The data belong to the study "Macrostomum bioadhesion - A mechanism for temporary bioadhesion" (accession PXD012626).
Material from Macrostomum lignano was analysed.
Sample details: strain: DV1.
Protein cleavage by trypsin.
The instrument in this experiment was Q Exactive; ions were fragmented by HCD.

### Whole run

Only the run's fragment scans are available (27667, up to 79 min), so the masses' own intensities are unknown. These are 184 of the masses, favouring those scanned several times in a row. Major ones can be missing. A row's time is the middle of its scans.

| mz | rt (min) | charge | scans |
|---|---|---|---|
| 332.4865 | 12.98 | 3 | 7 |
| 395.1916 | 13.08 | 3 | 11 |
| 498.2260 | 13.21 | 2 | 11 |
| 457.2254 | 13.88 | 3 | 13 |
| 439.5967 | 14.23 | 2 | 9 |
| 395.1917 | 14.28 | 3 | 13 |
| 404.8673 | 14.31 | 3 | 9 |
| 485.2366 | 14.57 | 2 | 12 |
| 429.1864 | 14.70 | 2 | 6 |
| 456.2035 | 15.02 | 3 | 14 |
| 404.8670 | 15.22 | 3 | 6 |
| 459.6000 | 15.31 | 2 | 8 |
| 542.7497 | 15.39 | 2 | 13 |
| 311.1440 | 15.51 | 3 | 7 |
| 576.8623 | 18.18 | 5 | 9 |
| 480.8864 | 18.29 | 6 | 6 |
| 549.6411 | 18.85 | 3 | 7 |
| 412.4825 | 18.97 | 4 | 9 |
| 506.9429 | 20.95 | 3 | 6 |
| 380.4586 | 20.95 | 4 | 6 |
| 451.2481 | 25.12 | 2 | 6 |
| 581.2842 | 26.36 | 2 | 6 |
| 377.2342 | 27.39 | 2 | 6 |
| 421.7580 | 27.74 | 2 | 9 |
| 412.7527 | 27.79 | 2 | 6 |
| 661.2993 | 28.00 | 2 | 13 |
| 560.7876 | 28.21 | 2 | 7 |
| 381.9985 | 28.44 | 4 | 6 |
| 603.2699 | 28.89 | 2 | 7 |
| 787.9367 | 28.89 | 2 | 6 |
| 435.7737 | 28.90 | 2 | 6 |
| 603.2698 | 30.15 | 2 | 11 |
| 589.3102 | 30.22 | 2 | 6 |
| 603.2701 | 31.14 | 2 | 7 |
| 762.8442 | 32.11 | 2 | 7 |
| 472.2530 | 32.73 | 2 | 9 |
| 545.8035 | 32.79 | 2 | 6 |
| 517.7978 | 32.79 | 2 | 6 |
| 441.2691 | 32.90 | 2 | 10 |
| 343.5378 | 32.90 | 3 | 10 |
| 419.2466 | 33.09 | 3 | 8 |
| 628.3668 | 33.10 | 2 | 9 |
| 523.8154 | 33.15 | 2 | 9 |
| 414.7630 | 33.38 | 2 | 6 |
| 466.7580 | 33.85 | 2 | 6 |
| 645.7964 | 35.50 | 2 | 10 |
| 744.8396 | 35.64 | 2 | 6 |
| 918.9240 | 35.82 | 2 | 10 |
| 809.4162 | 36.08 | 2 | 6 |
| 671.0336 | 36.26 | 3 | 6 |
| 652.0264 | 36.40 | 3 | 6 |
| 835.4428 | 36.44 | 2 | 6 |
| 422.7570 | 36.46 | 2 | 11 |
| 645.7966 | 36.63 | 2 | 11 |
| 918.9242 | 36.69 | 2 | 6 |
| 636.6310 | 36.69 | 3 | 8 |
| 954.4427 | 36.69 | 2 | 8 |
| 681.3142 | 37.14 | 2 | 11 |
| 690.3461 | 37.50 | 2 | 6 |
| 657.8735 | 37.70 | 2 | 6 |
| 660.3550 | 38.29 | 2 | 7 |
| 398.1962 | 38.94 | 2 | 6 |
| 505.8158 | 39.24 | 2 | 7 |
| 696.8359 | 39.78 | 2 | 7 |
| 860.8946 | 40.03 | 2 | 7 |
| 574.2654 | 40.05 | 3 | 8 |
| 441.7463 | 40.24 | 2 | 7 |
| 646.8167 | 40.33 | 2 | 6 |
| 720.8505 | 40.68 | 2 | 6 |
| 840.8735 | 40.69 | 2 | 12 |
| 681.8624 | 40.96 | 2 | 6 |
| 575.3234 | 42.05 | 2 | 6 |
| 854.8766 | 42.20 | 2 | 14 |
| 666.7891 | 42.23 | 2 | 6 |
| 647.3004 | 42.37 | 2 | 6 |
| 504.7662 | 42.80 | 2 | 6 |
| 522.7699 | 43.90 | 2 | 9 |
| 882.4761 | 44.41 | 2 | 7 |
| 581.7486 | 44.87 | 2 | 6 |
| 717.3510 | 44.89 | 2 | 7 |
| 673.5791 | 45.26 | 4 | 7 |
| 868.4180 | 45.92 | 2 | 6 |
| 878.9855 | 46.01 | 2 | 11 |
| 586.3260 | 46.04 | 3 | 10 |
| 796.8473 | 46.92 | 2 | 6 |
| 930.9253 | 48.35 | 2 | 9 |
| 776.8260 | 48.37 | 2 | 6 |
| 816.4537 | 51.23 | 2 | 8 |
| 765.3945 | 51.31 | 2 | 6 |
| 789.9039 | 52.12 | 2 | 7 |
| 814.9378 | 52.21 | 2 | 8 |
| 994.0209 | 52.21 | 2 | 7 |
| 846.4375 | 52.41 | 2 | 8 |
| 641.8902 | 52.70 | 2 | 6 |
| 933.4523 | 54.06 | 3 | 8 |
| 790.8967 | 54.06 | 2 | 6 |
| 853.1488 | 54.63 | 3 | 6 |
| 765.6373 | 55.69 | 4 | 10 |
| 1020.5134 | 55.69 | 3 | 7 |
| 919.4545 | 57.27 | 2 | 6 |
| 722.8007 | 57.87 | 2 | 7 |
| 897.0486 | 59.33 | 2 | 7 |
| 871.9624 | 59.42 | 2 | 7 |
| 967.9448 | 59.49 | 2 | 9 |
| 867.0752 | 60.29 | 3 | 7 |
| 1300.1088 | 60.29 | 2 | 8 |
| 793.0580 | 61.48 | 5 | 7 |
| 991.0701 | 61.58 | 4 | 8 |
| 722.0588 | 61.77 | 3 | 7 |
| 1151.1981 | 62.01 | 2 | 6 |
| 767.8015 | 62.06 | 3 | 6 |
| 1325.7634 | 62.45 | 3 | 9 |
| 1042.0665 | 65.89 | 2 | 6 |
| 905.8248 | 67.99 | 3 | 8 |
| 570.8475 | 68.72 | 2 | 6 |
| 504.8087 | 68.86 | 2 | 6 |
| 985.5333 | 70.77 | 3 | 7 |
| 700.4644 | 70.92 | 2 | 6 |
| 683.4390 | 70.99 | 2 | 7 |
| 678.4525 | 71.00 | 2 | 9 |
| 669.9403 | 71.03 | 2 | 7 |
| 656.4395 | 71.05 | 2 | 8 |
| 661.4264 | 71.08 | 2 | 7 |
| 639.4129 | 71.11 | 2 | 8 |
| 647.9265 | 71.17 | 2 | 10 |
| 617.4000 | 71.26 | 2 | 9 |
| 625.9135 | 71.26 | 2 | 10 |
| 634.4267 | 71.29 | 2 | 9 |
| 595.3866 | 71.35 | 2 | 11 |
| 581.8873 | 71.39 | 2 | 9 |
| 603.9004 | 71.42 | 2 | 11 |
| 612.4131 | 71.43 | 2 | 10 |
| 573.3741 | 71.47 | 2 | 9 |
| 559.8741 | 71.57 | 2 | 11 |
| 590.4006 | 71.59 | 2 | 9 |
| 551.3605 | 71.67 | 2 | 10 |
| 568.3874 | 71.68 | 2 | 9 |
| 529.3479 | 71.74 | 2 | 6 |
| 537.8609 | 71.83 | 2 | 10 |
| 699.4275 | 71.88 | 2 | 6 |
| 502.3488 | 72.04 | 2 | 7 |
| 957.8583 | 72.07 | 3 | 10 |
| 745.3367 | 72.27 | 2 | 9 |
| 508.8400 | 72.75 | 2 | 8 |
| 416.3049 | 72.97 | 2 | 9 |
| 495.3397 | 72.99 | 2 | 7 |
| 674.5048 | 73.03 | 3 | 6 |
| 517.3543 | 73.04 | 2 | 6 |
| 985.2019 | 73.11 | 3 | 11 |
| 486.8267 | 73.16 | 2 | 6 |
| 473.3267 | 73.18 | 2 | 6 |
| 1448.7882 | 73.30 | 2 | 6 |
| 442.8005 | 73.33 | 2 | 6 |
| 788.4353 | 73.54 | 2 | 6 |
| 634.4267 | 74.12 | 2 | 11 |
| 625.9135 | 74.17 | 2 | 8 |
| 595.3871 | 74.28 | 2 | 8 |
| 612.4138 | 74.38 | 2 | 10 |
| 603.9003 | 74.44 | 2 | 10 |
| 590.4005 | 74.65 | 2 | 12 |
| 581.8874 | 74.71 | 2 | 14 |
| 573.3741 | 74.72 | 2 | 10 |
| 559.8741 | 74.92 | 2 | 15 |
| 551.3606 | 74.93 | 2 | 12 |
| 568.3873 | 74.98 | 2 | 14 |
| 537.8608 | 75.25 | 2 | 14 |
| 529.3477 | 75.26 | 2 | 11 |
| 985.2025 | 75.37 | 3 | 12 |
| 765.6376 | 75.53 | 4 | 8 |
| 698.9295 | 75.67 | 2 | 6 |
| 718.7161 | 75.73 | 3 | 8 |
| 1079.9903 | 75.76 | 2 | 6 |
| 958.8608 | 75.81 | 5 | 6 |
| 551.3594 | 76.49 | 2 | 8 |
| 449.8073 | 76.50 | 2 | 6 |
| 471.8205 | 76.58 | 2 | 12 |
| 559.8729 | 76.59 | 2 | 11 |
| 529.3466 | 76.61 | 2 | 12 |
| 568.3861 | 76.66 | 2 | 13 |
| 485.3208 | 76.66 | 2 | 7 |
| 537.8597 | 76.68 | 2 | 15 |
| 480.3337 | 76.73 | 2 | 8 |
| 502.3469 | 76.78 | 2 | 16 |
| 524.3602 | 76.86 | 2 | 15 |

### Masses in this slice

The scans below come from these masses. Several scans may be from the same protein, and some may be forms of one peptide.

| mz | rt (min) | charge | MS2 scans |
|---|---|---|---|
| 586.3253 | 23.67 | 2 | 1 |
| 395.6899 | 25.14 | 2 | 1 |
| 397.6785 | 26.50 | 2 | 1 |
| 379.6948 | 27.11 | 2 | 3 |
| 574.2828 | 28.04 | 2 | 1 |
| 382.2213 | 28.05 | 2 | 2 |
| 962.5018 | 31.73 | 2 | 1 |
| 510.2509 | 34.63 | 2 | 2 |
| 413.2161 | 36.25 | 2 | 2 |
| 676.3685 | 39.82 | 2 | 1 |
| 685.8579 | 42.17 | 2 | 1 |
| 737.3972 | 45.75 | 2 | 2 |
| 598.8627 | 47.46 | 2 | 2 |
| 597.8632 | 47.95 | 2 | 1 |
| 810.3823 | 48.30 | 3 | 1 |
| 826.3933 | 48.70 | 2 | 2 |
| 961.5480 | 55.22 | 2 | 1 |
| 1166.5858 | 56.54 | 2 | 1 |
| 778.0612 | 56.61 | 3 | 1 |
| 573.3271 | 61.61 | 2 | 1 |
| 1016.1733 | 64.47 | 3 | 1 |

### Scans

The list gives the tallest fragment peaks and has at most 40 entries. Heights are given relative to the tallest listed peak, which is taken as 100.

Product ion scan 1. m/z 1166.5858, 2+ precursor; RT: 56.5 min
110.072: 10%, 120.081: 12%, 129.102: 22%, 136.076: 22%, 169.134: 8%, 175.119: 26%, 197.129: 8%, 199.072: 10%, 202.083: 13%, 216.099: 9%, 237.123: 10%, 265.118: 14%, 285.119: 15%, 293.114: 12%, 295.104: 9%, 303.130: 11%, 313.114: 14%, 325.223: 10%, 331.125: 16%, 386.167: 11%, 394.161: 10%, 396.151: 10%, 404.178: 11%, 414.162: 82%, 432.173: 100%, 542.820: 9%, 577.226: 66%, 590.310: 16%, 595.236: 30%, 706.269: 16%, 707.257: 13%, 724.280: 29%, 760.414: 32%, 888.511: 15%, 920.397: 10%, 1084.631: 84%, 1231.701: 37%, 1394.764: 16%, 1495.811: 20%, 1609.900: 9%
Annotated peaks: 175.12 -> y1 | 590.31 -> y5 | 760.41 -> y7 | 888.51 -> y8 | 1084.63 -> y10 | 542.82 -> y10++ | 1231.70 -> y11 | 1394.76 -> y12 | 1495.81 -> y13 | 331.13 -> b3 | 432.17 -> b4 | 595.24 -> b5 | 724.28 -> b6 | 199.07 -> b2-H2O | 313.11 -> b3-H2O | 414.16 -> b4-H2O | 577.23 -> b5-H2O | 706.27 -> b6-H2O | 707.26 -> b6-NH3 | 920.40 -> b8-H2O | 303.13 -> a3 | 404.18 -> a4 | 169.13 -> internal PV-CO | 197.13 -> internal PV | 202.08 -> internal SN | 216.10 -> internal NT | 237.12 -> internal TY-CO | 265.12 -> internal TY | 293.11 -> internal YE | 325.22 -> internal PVK | 394.16 -> internal TYE | 120.08 -> imm F | 136.08 -> imm Y
Ranking:
* (+42.01)-SSNTYELTYFPVKGLGNMIR [99%]
Protein: glutathione transferase (A0A1I8HV54)

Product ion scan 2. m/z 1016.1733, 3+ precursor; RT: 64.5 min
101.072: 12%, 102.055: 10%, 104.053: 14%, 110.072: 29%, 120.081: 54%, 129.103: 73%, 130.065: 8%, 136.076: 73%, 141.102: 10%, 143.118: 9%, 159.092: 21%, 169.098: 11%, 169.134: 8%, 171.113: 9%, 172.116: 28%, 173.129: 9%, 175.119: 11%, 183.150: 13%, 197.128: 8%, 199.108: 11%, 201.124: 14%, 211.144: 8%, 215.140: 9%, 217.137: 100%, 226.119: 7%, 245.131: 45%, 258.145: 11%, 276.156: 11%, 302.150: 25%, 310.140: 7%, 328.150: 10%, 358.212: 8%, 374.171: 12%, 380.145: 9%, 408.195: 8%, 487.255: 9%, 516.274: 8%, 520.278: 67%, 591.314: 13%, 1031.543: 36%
Annotated peaks: 276.16 -> y2 | 520.28 -> y4 | 591.31 -> y5 | 1031.54 -> y9 | 516.27 -> y9++ | 245.13 -> b2 | 408.20 -> b3 | 129.10 -> y1-H2O | 258.15 -> y2-H2O | 217.14 -> a2 | 141.10 -> internal AP-CO | 143.12 -> internal GL-CO | 169.10 -> internal AP | 171.11 -> internal GL | 173.13 -> internal SI-CO | 183.15 -> internal IP-CO | 199.11 -> internal PT | 201.12 -> internal SI | 211.14 -> internal IP | 310.14 -> internal PTE-H2O | 328.15 -> internal PTE | 358.21 -> internal PFL | 374.17 -> internal PFE | 380.15 -> internal YTD | 487.26 -> internal PFLE | 102.06 -> imm E | 104.05 -> imm M | 120.08 -> imm F | 136.08 -> imm Y
Ranking:
* MIYTDYEN(+0.98)GLKPFLESIPTELAPFEK [55%]
Protein: glutathione transferase (A0A1I8HV54), if the peptide is right

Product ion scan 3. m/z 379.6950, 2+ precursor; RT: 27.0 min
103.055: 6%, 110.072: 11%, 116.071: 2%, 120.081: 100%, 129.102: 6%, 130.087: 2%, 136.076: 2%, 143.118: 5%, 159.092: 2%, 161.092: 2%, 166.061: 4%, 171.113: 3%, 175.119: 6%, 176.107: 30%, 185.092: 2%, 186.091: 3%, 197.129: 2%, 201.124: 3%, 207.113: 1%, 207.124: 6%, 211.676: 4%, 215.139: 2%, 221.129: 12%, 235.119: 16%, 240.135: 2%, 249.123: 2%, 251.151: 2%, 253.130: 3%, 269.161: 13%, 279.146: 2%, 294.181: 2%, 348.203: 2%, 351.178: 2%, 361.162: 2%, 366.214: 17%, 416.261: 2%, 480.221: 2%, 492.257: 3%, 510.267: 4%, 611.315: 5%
Annotated peaks: 269.16 -> y2 | 366.21 -> y3 | 510.27 -> y5 | 611.32 -> y6 | 249.12 -> b2 | 251.15 -> y2-H2O | 348.20 -> y3-H2O | 492.26 -> y5-H2O | 221.13 -> a2 | 185.09 -> internal SP | 207.12 -> internal PH-CO | 235.12 -> internal PH | 110.07 -> imm H | 120.08 -> imm F
Ranking:
* FTGSPHL [95%]
Protein: a variant or close relative of glutathione transferase (A0A1I8HV54)

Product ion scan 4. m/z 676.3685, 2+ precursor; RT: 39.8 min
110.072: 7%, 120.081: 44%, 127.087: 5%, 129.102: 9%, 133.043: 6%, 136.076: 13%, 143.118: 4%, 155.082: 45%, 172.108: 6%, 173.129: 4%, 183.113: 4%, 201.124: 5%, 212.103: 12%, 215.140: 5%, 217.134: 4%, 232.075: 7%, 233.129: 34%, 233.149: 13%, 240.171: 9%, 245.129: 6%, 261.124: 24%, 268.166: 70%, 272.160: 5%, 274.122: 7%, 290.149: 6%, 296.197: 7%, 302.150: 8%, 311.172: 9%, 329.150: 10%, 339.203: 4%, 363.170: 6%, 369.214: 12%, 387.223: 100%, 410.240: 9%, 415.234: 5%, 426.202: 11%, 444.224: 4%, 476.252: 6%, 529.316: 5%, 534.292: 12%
Annotated peaks: no ion series assigned
Ranking: no confident match

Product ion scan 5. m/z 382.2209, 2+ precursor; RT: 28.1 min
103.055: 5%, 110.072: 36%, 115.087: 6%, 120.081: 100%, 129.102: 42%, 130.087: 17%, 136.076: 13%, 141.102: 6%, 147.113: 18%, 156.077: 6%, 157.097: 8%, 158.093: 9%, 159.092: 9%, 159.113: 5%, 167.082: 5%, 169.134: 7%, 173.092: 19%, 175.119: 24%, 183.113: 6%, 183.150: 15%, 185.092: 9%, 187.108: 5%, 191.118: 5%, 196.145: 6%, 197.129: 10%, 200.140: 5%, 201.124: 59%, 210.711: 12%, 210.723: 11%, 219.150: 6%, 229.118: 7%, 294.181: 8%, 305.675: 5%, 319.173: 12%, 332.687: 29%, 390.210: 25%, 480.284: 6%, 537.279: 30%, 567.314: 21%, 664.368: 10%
Annotated peaks: 147.11 -> y1 | 294.18 -> y2 | 480.28 -> y4 | 664.37 -> y6 | 332.69 -> y6++ | 187.11 -> b2 | 129.10 -> y1-H2O | 130.09 -> y1-NH3 | 159.11 -> a2 | 120.08 -> imm F
Ranking:
* VSPSVFK [75%]
Protein: RNA-directed DNA polymerase (BOX15_Mlig032248g7, A0A267FQL8), if the peptide is right

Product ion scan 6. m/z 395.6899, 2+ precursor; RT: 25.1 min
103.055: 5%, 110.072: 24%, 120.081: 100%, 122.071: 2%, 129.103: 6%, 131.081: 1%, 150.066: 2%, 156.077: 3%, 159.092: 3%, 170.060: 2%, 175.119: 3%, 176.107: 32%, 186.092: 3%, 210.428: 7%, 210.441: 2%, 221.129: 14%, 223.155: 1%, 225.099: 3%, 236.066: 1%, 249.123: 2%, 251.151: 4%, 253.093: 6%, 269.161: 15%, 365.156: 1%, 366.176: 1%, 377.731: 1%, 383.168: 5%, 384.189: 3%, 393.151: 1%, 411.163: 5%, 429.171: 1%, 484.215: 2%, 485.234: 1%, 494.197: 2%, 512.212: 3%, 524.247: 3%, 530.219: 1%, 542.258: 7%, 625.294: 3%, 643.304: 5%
Annotated peaks: 269.16 -> y2 | 384.19 -> y3 | 485.23 -> y4 | 542.26 -> y5 | 643.30 -> y6 | 249.12 -> b2 | 251.15 -> y2-H2O | 366.18 -> y3-H2O | 524.25 -> y5-H2O | 625.29 -> y6-H2O | 221.13 -> a2 | 225.10 -> internal DH-CO | 253.09 -> internal DH | 411.16 -> internal GTDH | 110.07 -> imm H | 120.08 -> imm F
Ranking:
* FTGTDHL [99%]
Protein: glutathione transferase (A0A1I8HV54)

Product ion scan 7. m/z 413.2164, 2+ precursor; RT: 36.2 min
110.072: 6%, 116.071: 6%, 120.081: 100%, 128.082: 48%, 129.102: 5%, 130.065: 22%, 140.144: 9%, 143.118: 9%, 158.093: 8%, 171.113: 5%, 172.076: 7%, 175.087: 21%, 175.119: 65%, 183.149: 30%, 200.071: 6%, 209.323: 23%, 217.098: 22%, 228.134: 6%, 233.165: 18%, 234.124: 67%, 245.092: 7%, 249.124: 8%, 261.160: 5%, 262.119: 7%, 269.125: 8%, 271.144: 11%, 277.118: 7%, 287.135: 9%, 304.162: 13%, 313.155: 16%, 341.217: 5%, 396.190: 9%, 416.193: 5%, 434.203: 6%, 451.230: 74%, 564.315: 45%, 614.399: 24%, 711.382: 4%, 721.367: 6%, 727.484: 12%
Annotated peaks: no ion series assigned
Ranking: unidentified

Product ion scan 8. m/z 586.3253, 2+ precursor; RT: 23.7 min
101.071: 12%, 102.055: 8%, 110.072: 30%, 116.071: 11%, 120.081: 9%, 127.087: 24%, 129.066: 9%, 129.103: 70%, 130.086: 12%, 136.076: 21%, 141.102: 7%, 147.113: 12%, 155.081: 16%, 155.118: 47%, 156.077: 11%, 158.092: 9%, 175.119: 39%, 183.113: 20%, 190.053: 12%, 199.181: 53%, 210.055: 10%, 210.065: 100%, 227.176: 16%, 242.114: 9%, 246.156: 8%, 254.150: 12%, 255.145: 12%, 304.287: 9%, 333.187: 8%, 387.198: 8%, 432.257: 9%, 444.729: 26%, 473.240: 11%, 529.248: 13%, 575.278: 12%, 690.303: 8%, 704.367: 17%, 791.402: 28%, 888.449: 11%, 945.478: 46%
Annotated peaks: 175.12 -> y1 | 333.19 -> y3 | 432.26 -> y4 | 704.37 -> y7 | 791.40 -> y8 | 888.45 -> y9 | 444.73 -> y9++ | 945.48 -> y10 | 473.24 -> y10++ | 227.18 -> b2 | 158.09 -> y1-NH3 | 387.20 -> y8-H2O++ | 199.18 -> a2 | 242.11 -> internal GPS | 101.07 -> imm Q
Ranking:
* ILGPSGSQVASR [99%]
Protein: Calponin-homology (CH) domain-containing protein (BOX15_Mlig020762g1, A0A267E6P5)

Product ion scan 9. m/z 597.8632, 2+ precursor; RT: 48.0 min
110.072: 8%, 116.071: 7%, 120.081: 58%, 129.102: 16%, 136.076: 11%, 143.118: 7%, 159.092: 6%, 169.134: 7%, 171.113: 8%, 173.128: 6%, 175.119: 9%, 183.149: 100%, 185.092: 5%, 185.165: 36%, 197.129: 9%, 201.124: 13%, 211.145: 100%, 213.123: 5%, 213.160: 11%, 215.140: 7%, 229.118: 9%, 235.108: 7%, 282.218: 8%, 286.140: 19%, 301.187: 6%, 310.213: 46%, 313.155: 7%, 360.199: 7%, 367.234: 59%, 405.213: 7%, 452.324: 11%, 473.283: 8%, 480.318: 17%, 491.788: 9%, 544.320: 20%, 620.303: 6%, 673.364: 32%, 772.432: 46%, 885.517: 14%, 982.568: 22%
Annotated peaks: 175.12 -> y1 | 360.20 -> y3 | 473.28 -> y4 | 544.32 -> y5 | 673.36 -> y6 | 772.43 -> y7 | 885.52 -> y8 | 982.57 -> y9 | 491.79 -> y9++ | 213.16 -> b2 | 310.21 -> b3 | 185.17 -> a2 | 282.22 -> a3
Ranking:
* LVPLVEALQGR [99%]
Protein: Calponin-homology (CH) domain-containing protein (BOX15_Mlig020762g1, A0A267E6P5)

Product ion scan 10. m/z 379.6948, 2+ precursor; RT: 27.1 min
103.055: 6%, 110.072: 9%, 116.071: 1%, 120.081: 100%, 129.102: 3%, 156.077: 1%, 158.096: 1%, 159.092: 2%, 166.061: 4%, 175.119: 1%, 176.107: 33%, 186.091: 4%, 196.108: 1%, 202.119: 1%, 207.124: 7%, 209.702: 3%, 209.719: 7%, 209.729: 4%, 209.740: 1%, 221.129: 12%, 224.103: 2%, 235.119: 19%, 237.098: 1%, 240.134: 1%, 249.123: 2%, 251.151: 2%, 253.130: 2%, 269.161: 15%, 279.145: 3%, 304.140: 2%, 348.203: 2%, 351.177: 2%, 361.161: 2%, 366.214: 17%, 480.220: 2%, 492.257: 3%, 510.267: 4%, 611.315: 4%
Same precursor as scan 3 and at about the same time. Recurring here: that scan's b2, y2, y3, y5 and y6.
Annotated peaks: 269.16 -> y2 | 366.21 -> y3 | 510.27 -> y5 | 611.32 -> y6 | 249.12 -> b2 | 251.15 -> y2-H2O | 348.20 -> y3-H2O | 492.26 -> y5-H2O | 221.13 -> a2 | 207.12 -> internal PH-CO | 235.12 -> internal PH | 110.07 -> imm H | 120.08 -> imm F
Ranking:
* FTGSPHL [95%]
Protein: a variant or close relative of glutathione transferase (A0A1I8HV54)

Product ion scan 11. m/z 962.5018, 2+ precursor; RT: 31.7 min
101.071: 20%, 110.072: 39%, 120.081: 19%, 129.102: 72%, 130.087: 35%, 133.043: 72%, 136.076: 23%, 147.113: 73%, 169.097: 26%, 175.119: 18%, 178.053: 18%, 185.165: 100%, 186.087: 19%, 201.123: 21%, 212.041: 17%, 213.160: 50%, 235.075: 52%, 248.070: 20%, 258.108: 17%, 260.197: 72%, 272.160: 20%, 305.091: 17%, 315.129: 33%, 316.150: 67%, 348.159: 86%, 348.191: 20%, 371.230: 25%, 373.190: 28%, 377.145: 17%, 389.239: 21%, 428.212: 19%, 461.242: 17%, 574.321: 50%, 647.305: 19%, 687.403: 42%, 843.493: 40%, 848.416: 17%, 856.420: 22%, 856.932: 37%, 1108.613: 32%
Annotated peaks: 147.11 -> y1 | 260.20 -> y2 | 389.24 -> y3 | 574.32 -> y5 | 687.40 -> y6 | 843.49 -> y8 | 1108.61 -> y10 | 856.42 -> y16++ | 213.16 -> b2 | 373.19 -> b3 | 129.10 -> y1-H2O | 130.09 -> y1-NH3 | 371.23 -> y3-H2O | 185.17 -> a2 | 186.09 -> internal QG | 248.07 -> internal C(+57.02)S | 258.11 -> internal QE | 305.09 -> internal C(+57.02)SG | 315.13 -> internal GQE | 428.21 -> internal LGQE | 101.07 -> imm Q | 110.07 -> imm H | 133.04 -> imm C(cam)
Ranking:
* IVC(+57.02)SGEGLHQGVLGQEIK [99%]
Protein: Calponin-homology (CH) domain-containing protein (BOX15_Mlig020762g1, A0A267E6P5)

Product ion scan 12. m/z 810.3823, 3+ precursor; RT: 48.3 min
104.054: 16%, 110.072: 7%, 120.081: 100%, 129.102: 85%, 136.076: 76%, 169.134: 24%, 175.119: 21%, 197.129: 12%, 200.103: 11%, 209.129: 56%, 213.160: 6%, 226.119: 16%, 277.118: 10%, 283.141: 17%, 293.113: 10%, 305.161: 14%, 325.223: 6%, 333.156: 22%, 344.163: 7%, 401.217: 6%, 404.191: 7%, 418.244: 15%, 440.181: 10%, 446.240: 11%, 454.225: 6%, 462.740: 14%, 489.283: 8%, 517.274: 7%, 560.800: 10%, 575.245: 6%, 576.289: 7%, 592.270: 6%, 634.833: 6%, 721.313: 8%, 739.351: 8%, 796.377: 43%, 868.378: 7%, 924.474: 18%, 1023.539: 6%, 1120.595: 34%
Annotated peaks: 175.12 -> y1 | 576.29 -> y5 | 739.35 -> y6 | 796.38 -> y7 | 924.47 -> y8 | 462.74 -> y8++ | 1023.54 -> y9 | 1120.60 -> y10 | 560.80 -> y10++ | 592.27 -> b5 | 721.31 -> b6 | 868.38 -> b7 | 454.23 -> y8-NH3++ | 575.25 -> b5-NH3 | 169.13 -> internal PV-CO | 197.13 -> internal PV | 277.12 -> internal EF | 293.11 -> internal YE | 325.22 -> internal PVK | 440.18 -> internal YEF | 104.05 -> imm M | 120.08 -> imm F | 136.08 -> imm Y
Ranking:
* (+42.01)-SGNKYEFMYFPVKGYGNMVR [99%]
Protein: glutathione transferase (A0A1I8HV54)

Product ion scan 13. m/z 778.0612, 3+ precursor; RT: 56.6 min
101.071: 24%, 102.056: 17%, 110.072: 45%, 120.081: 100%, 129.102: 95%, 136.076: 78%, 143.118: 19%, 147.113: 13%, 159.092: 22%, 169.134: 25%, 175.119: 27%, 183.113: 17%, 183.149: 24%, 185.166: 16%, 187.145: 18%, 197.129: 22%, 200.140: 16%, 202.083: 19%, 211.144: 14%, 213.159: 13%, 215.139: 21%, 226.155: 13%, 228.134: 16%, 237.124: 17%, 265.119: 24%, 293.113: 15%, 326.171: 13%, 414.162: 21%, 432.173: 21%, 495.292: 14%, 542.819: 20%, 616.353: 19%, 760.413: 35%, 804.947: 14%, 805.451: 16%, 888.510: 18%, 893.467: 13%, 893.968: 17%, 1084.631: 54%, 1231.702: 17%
Same neutral mass as scan 1, at another charge and at about the same time. Recurring here: that scan's b4, y1, y7, y8, y10, y10++ and y11.
Annotated peaks: 175.12 -> y1 | 760.41 -> y7 | 888.51 -> y8 | 1084.63 -> y10 | 542.82 -> y10++ | 1231.70 -> y11 | 616.35 -> y11++ | 804.95 -> y14++ | 432.17 -> b4 | 414.16 -> b4-H2O | 102.06 -> a1 | 169.13 -> internal PV-CO | 187.15 -> internal LT-CO | 197.13 -> internal PV | 202.08 -> internal SN | 215.14 -> internal LT | 228.13 -> internal GLG | 237.12 -> internal TY-CO | 265.12 -> internal TY | 293.11 -> internal YE | 120.08 -> imm F | 136.08 -> imm Y | 805.45 -> y14++ M+1
Ranking:
* (+42.01)-SSNTYELTYFPVKGLGNMIR [90%]
Protein: glutathione transferase (A0A1I8HV54)

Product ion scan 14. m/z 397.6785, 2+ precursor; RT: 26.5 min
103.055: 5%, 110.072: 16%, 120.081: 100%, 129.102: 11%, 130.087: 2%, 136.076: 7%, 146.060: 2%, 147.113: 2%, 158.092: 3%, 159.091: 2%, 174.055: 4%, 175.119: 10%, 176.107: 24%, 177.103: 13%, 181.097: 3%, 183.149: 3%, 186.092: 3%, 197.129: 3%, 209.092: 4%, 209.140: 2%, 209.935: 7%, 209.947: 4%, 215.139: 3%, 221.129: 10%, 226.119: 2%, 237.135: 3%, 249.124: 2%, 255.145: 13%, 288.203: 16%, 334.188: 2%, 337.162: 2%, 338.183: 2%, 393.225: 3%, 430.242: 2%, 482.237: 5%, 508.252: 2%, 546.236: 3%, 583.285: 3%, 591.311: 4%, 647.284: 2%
Annotated peaks: 255.15 -> y2 | 546.24 -> y5 | 647.28 -> y6 | 249.12 -> b2 | 237.14 -> y2-H2O | 338.18 -> y3-CH4SO | 482.24 -> y5-CH4SO | 583.29 -> y6-CH4SO | 221.13 -> a2 | 110.07 -> imm H | 120.08 -> imm F
Ranking:
* FTGSM(+15.99)HV [40%]
Protein: a variant or close relative of glutathione transferase (A0A1I8HV54), if the peptide is right

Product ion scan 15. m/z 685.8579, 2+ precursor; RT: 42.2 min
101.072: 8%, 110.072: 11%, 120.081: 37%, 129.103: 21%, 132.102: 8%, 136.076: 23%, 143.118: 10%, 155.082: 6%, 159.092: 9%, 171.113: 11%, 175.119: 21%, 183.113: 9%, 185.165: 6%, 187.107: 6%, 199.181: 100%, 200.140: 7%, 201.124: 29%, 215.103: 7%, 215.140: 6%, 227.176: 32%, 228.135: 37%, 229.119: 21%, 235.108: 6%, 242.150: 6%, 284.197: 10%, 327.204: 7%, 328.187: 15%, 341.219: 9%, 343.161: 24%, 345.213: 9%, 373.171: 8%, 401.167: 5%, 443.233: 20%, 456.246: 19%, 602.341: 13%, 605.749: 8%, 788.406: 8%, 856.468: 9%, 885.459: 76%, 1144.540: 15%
Annotated peaks: 175.12 -> y1 | 602.34 -> y4 | 788.41 -> y6 | 885.46 -> y7 | 443.23 -> y7++ | 1144.54 -> y10 | 227.18 -> b2 | 284.20 -> b3 | 199.18 -> a2 | 143.12 -> internal LG-CO | 155.08 -> internal PG | 171.11 -> internal LG | 242.15 -> internal QL | 373.17 -> internal LGSD | 101.07 -> imm Q | 159.09 -> imm W
Ranking:
* LLGSDPGEWQLR [99%]
Protein: Calponin-homology (CH) domain-containing protein (BOX15_Mlig020762g1, A0A267E6P5)

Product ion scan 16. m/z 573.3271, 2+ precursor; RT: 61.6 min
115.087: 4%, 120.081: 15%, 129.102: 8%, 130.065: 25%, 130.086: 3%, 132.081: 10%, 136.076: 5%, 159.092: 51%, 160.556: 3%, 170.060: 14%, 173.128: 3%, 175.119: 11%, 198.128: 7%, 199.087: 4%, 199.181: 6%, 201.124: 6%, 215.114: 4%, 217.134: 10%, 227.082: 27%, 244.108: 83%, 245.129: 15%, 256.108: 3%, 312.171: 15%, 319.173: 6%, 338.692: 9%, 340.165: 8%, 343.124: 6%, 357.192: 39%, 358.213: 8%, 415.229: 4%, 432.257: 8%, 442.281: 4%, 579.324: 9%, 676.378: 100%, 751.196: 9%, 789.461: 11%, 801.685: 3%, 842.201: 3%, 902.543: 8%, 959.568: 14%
Annotated peaks: 175.12 -> y1 | 319.17 -> y3 | 432.26 -> y4 | 579.32 -> y5 | 676.38 -> y6 | 338.69 -> y6++ | 789.46 -> y7 | 902.54 -> y8 | 959.57 -> y9 | 244.11 -> b2 | 357.19 -> b3 | 215.11 -> y2-NH3 | 415.23 -> y4-NH3 | 173.13 -> internal LS-CO | 201.12 -> internal LS | 217.13 -> internal PF-CO | 245.13 -> internal PF | 358.21 -> internal LPF | 120.08 -> imm F | 159.09 -> imm W
Ranking:
* WGLLPFLSGR [99%]
Protein: Uncharacterized protein (BOX15_Mlig030674g1, A0A267GMV6)

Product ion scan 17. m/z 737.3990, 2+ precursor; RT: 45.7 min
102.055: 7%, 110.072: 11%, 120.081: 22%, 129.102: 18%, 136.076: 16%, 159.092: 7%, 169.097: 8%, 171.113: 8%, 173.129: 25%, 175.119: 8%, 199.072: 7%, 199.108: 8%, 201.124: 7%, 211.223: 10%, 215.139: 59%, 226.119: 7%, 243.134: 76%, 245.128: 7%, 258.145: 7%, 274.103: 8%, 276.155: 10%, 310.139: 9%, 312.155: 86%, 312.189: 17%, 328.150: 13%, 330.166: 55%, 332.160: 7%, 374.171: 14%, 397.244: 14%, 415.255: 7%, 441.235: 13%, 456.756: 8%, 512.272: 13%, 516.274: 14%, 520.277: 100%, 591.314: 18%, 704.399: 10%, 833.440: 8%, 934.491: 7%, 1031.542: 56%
Annotated peaks: 276.16 -> y2 | 520.28 -> y4 | 591.31 -> y5 | 704.40 -> y6 | 833.44 -> y7 | 934.49 -> y8 | 1031.54 -> y9 | 516.27 -> y9++ | 243.13 -> b2 | 330.17 -> b3 | 129.10 -> y1-H2O | 258.15 -> y2-H2O | 312.16 -> b3-H2O | 215.14 -> a2 | 169.10 -> internal AP | 171.11 -> internal PT-CO | 173.13 -> internal SI-CO | 199.11 -> internal PT | 201.12 -> internal SI | 245.13 -> internal PF | 310.14 -> internal PTE-H2O | 312.19 -> internal IPT | 328.15 -> internal PTE | 374.17 -> internal PFE | 441.24 -> internal IPTE | 512.27 -> internal PTELA | 102.06 -> imm E | 120.08 -> imm F
Ranking:
* LESIPTELAPFEK [99%]
Protein: glutathione transferase (A0A1I8HV54)

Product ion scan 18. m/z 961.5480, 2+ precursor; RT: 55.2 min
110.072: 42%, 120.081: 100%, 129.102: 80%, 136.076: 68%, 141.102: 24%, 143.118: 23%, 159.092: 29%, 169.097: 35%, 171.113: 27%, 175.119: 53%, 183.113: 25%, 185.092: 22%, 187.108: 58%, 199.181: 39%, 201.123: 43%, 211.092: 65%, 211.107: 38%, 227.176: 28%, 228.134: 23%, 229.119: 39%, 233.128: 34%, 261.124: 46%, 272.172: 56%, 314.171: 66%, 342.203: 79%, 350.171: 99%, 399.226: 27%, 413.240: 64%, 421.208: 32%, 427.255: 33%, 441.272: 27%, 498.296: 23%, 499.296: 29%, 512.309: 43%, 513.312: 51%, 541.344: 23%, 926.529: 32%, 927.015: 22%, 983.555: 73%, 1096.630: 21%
Annotated peaks: 175.12 -> y1 | 926.53 -> y8 | 983.56 -> y9 | 1096.63 -> y10 | 227.18 -> b2 | 342.20 -> b3 | 199.18 -> a2 | 413.24 -> internal GIEL
Ranking:
* LLDLNANAIGPEGIELIR isolated at M+1 [80%]
Protein: Ran-GTPase activating protein 1 C-terminal domain-containing protein (BOX15_Mlig006584g1, A0A267DHP5), if the peptide is right

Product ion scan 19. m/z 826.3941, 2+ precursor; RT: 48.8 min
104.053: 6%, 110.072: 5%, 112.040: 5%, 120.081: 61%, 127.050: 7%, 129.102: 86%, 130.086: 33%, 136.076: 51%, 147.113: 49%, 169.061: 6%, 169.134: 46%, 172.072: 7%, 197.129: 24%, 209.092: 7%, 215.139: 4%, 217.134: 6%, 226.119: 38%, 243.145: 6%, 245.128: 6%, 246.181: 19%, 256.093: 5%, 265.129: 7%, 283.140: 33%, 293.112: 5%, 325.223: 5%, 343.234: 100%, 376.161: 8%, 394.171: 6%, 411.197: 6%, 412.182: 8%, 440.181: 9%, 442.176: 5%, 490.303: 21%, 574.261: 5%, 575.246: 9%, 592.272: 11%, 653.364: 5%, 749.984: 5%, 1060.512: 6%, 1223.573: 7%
Compared with scan 12, the neutral mass is about 777.35 Da lighter. The peaks in common include that scan's b5. Moved by the same mass: scan 12's y9 to 246.18 (y2 here), y10 to 343.23 (y3 here).
Annotated peaks: 147.11 -> y1 | 246.18 -> y2 | 343.23 -> y3 | 490.30 -> y4 | 653.36 -> y5 | 1060.51 -> y8 | 1223.57 -> y9 | 592.27 -> b5 | 129.10 -> y1-H2O | 130.09 -> y1-NH3 | 325.22 -> y3-H2O | 169.06 -> b2-H2O | 411.20 -> b4-H2O | 412.18 -> b4-NH3 | 574.26 -> b5-H2O | 575.25 -> b5-NH3 | 169.13 -> internal PV-CO | 172.07 -> internal GN | 197.13 -> internal PV | 217.13 -> internal FP-CO | 243.15 -> internal NK | 245.13 -> internal FP | 293.11 -> internal YE | 440.18 -> internal YEF | 442.18 -> internal FMY | 104.05 -> imm M | 120.08 -> imm F | 136.08 -> imm Y
Ranking:
* (+42.01)-SGNKYEFMYFPVK [99%]
Protein: glutathione transferase (A0A1I8HV54)

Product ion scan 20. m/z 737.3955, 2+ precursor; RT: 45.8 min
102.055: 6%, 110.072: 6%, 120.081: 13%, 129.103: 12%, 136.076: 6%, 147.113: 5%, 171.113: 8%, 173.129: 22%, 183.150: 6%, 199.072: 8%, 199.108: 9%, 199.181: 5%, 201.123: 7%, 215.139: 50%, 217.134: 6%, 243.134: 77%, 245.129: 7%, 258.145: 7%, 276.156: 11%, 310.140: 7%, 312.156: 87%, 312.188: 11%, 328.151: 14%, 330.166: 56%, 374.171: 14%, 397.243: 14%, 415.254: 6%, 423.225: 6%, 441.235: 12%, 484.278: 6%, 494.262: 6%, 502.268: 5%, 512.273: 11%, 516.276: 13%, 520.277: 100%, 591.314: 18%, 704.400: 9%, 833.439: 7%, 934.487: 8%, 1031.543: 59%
The same precursor as scan 17 and at about the same time. Recurring here: scan 17's y2, y4, y5, y6, y7, y8, y9 and y9++.
Annotated peaks: 147.11 -> y1 | 276.16 -> y2 | 423.23 -> y3 | 520.28 -> y4 | 591.31 -> y5 | 704.40 -> y6 | 833.44 -> y7 | 934.49 -> y8 | 1031.54 -> y9 | 516.28 -> y9++ | 243.13 -> b2 | 330.17 -> b3 | 129.10 -> y1-H2O | 258.15 -> y2-H2O | 502.27 -> y4-H2O | 312.16 -> b3-H2O | 215.14 -> a2 | 171.11 -> internal PT-CO | 173.13 -> internal SI-CO | 199.11 -> internal PT | 201.12 -> internal SI | 217.13 -> internal PF-CO | 245.13 -> internal PF | 310.14 -> internal PTE-H2O | 328.15 -> internal PTE | 374.17 -> internal PFE | 441.24 -> internal IPTE | 512.27 -> internal PTELA | 102.06 -> imm E | 120.08 -> imm F
Ranking:
* LESIPTELAPFEK [99%]
Protein: glutathione transferase (A0A1I8HV54)

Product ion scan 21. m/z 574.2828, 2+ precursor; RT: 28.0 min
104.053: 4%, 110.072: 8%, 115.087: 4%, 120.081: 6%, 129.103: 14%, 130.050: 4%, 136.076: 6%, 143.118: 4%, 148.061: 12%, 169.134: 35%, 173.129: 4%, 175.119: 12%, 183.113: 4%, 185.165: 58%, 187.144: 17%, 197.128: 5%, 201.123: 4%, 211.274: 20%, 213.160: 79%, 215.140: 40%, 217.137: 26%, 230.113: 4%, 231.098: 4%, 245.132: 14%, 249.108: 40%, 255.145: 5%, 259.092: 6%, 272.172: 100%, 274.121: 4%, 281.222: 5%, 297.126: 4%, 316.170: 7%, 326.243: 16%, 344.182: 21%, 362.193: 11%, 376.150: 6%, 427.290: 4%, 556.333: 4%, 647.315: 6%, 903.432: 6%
Annotated peaks: 175.12 -> y1 | 272.17 -> y2 | 647.32 -> y5 | 903.43 -> y8 | 245.13 -> b2 | 316.17 -> b3 | 255.15 -> y2-NH3 | 217.14 -> a2 | 274.12 -> internal MAA | 376.15 -> internal PYD | 104.05 -> imm M | 136.08 -> imm Y
Ranking:
* LMAANPYDPR [99%]
Protein: PX domain-containing protein (A0A1I8IBX4)

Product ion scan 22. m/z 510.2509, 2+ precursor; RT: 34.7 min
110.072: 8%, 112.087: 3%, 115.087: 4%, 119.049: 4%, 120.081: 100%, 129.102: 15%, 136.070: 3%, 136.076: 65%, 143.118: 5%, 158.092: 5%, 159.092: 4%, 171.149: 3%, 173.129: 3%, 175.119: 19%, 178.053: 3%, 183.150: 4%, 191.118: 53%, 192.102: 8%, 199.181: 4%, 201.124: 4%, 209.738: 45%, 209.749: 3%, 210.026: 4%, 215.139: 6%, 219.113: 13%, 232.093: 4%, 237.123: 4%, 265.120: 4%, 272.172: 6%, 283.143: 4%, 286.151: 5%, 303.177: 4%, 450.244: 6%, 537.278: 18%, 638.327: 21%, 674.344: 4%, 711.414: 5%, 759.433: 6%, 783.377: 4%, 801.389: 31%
Annotated peaks: 175.12 -> y1 | 303.18 -> y3 | 450.24 -> y4 | 537.28 -> y5 | 638.33 -> y6 | 801.39 -> y7 | 219.11 -> b2 | 158.09 -> y1-NH3 | 286.15 -> y3-NH3 | 783.38 -> y7-H2O | 191.12 -> a2 | 237.12 -> internal YT-CO | 265.12 -> internal YT | 112.09 -> imm R-NH3 | 120.08 -> imm F | 136.08 -> imm Y
Ranking:
* AFYTSFGAR [99%]
Protein: glutathione transferase (A0A1I8HV54)

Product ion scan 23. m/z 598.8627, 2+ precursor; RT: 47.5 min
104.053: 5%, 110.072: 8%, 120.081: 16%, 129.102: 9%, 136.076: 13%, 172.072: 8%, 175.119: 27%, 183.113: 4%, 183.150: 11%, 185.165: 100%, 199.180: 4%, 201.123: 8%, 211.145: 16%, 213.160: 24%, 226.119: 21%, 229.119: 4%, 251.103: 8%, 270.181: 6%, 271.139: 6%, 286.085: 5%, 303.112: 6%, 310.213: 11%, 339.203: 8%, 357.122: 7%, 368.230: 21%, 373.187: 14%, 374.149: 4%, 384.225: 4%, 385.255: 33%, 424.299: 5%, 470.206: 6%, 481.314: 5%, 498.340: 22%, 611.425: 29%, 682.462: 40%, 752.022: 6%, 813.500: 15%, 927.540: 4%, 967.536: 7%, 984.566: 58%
Annotated peaks: 175.12 -> y1 | 385.26 -> y3 | 498.34 -> y4 | 611.43 -> y5 | 682.46 -> y6 | 813.50 -> y7 | 927.54 -> y8 | 984.57 -> y9 | 213.16 -> b2 | 270.18 -> b3 | 384.23 -> b4 | 368.23 -> y3-NH3 | 481.31 -> y4-NH3 | 967.54 -> y9-NH3 | 185.17 -> a2 | 172.07 -> internal GN | 183.15 -> internal LP-CO | 211.15 -> internal LP | 271.14 -> internal VGN | 303.11 -> internal GNM | 374.15 -> internal GNMA | 104.05 -> imm M
Ranking:
* LVGNMALLPLR [99%]
Protein: Actin-related protein 2/3 complex subunit 3 (BOX15_Mlig022851g1, A0A267ET16)

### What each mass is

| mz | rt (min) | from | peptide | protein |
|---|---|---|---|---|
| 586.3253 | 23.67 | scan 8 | ILGPSGSQVASR | Calponin-homology (CH) domain-containing protein (A0A267E6P5) |
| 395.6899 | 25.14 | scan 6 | FTGTDHL | glutathione transferase (A0A1I8HV54) |
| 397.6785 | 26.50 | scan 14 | FTGSM(+15.99)HV (only a guess) | a variant or close relative of glutathione transferase (A0A1I8HV54), if the peptide is right |
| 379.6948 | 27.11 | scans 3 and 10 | FTGSPHL | a variant or close relative of glutathione transferase (A0A1I8HV54) |
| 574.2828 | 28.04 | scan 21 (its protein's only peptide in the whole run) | LMAANPYDPR | PX domain-containing protein (A0A1I8IBX4) (rests on one peptide) |
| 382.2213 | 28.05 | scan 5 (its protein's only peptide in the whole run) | VSPSVFK (uncertain) | RNA-directed DNA polymerase (A0A267FQL8), if the peptide is right (rests on one peptide) |
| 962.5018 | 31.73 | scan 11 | IVC(+57.02)SGEGLHQGVLGQEIK | Calponin-homology (CH) domain-containing protein (A0A267E6P5) |
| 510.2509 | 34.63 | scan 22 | AFYTSFGAR | glutathione transferase (A0A1I8HV54) |
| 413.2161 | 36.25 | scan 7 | not assigned | - |
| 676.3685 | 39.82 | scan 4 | not assigned | - |
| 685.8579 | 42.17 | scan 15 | LLGSDPGEWQLR | Calponin-homology (CH) domain-containing protein (A0A267E6P5) |
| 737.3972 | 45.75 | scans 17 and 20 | LESIPTELAPFEK | glutathione transferase (A0A1I8HV54) |
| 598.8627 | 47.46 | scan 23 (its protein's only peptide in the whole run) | LVGNMALLPLR | Actin-related protein 2/3 complex subunit 3 (A0A267ET16) (rests on one peptide) |
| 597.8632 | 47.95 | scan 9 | LVPLVEALQGR | Calponin-homology (CH) domain-containing protein (A0A267E6P5) |
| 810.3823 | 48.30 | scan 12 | (+42.01)-SGNKYEFMYFPVKGYGNMVR | glutathione transferase (A0A1I8HV54) |
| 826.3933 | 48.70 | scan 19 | (+42.01)-SGNKYEFMYFPVK | glutathione transferase (A0A1I8HV54) |
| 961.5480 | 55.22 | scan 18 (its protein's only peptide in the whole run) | LLDLNANAIGPEGIELIR isolated at M+1 (uncertain) | Ran-GTPase activating protein 1 C-terminal domain-containing protein (A0A267DHP5), if the peptide is right (rests on one peptide) |
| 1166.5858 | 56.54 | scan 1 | (+42.01)-SSNTYELTYFPVKGLGNMIR | glutathione transferase (A0A1I8HV54) |
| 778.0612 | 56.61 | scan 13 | (+42.01)-SSNTYELTYFPVKGLGNMIR | glutathione transferase (A0A1I8HV54) |
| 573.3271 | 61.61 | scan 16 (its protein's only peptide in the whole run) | WGLLPFLSGR | Uncharacterized protein (A0A267GMV6) (rests on one peptide) |
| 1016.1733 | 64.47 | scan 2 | MIYTDYEN(+0.98)GLKPFLESIPTELAPFEK (uncertain) | glutathione transferase (A0A1I8HV54), if the peptide is right |

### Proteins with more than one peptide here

- Scans 1, 3, 6, 10, 12, 13, 17, 19, 20 and 22: 7 peptides of glutathione transferase (A0A1I8HV54) or of its close relatives. Scans 2 and 14 may belong here too.
- Scans 8, 9, 11 and 15: 4 peptides of Calponin-homology (CH) domain-containing protein (BOX15_Mlig020762g1, A0A267E6P5). These scans cover residues 66-76, 526-537, 682-693 and 1129-1146 of its 1342 residues.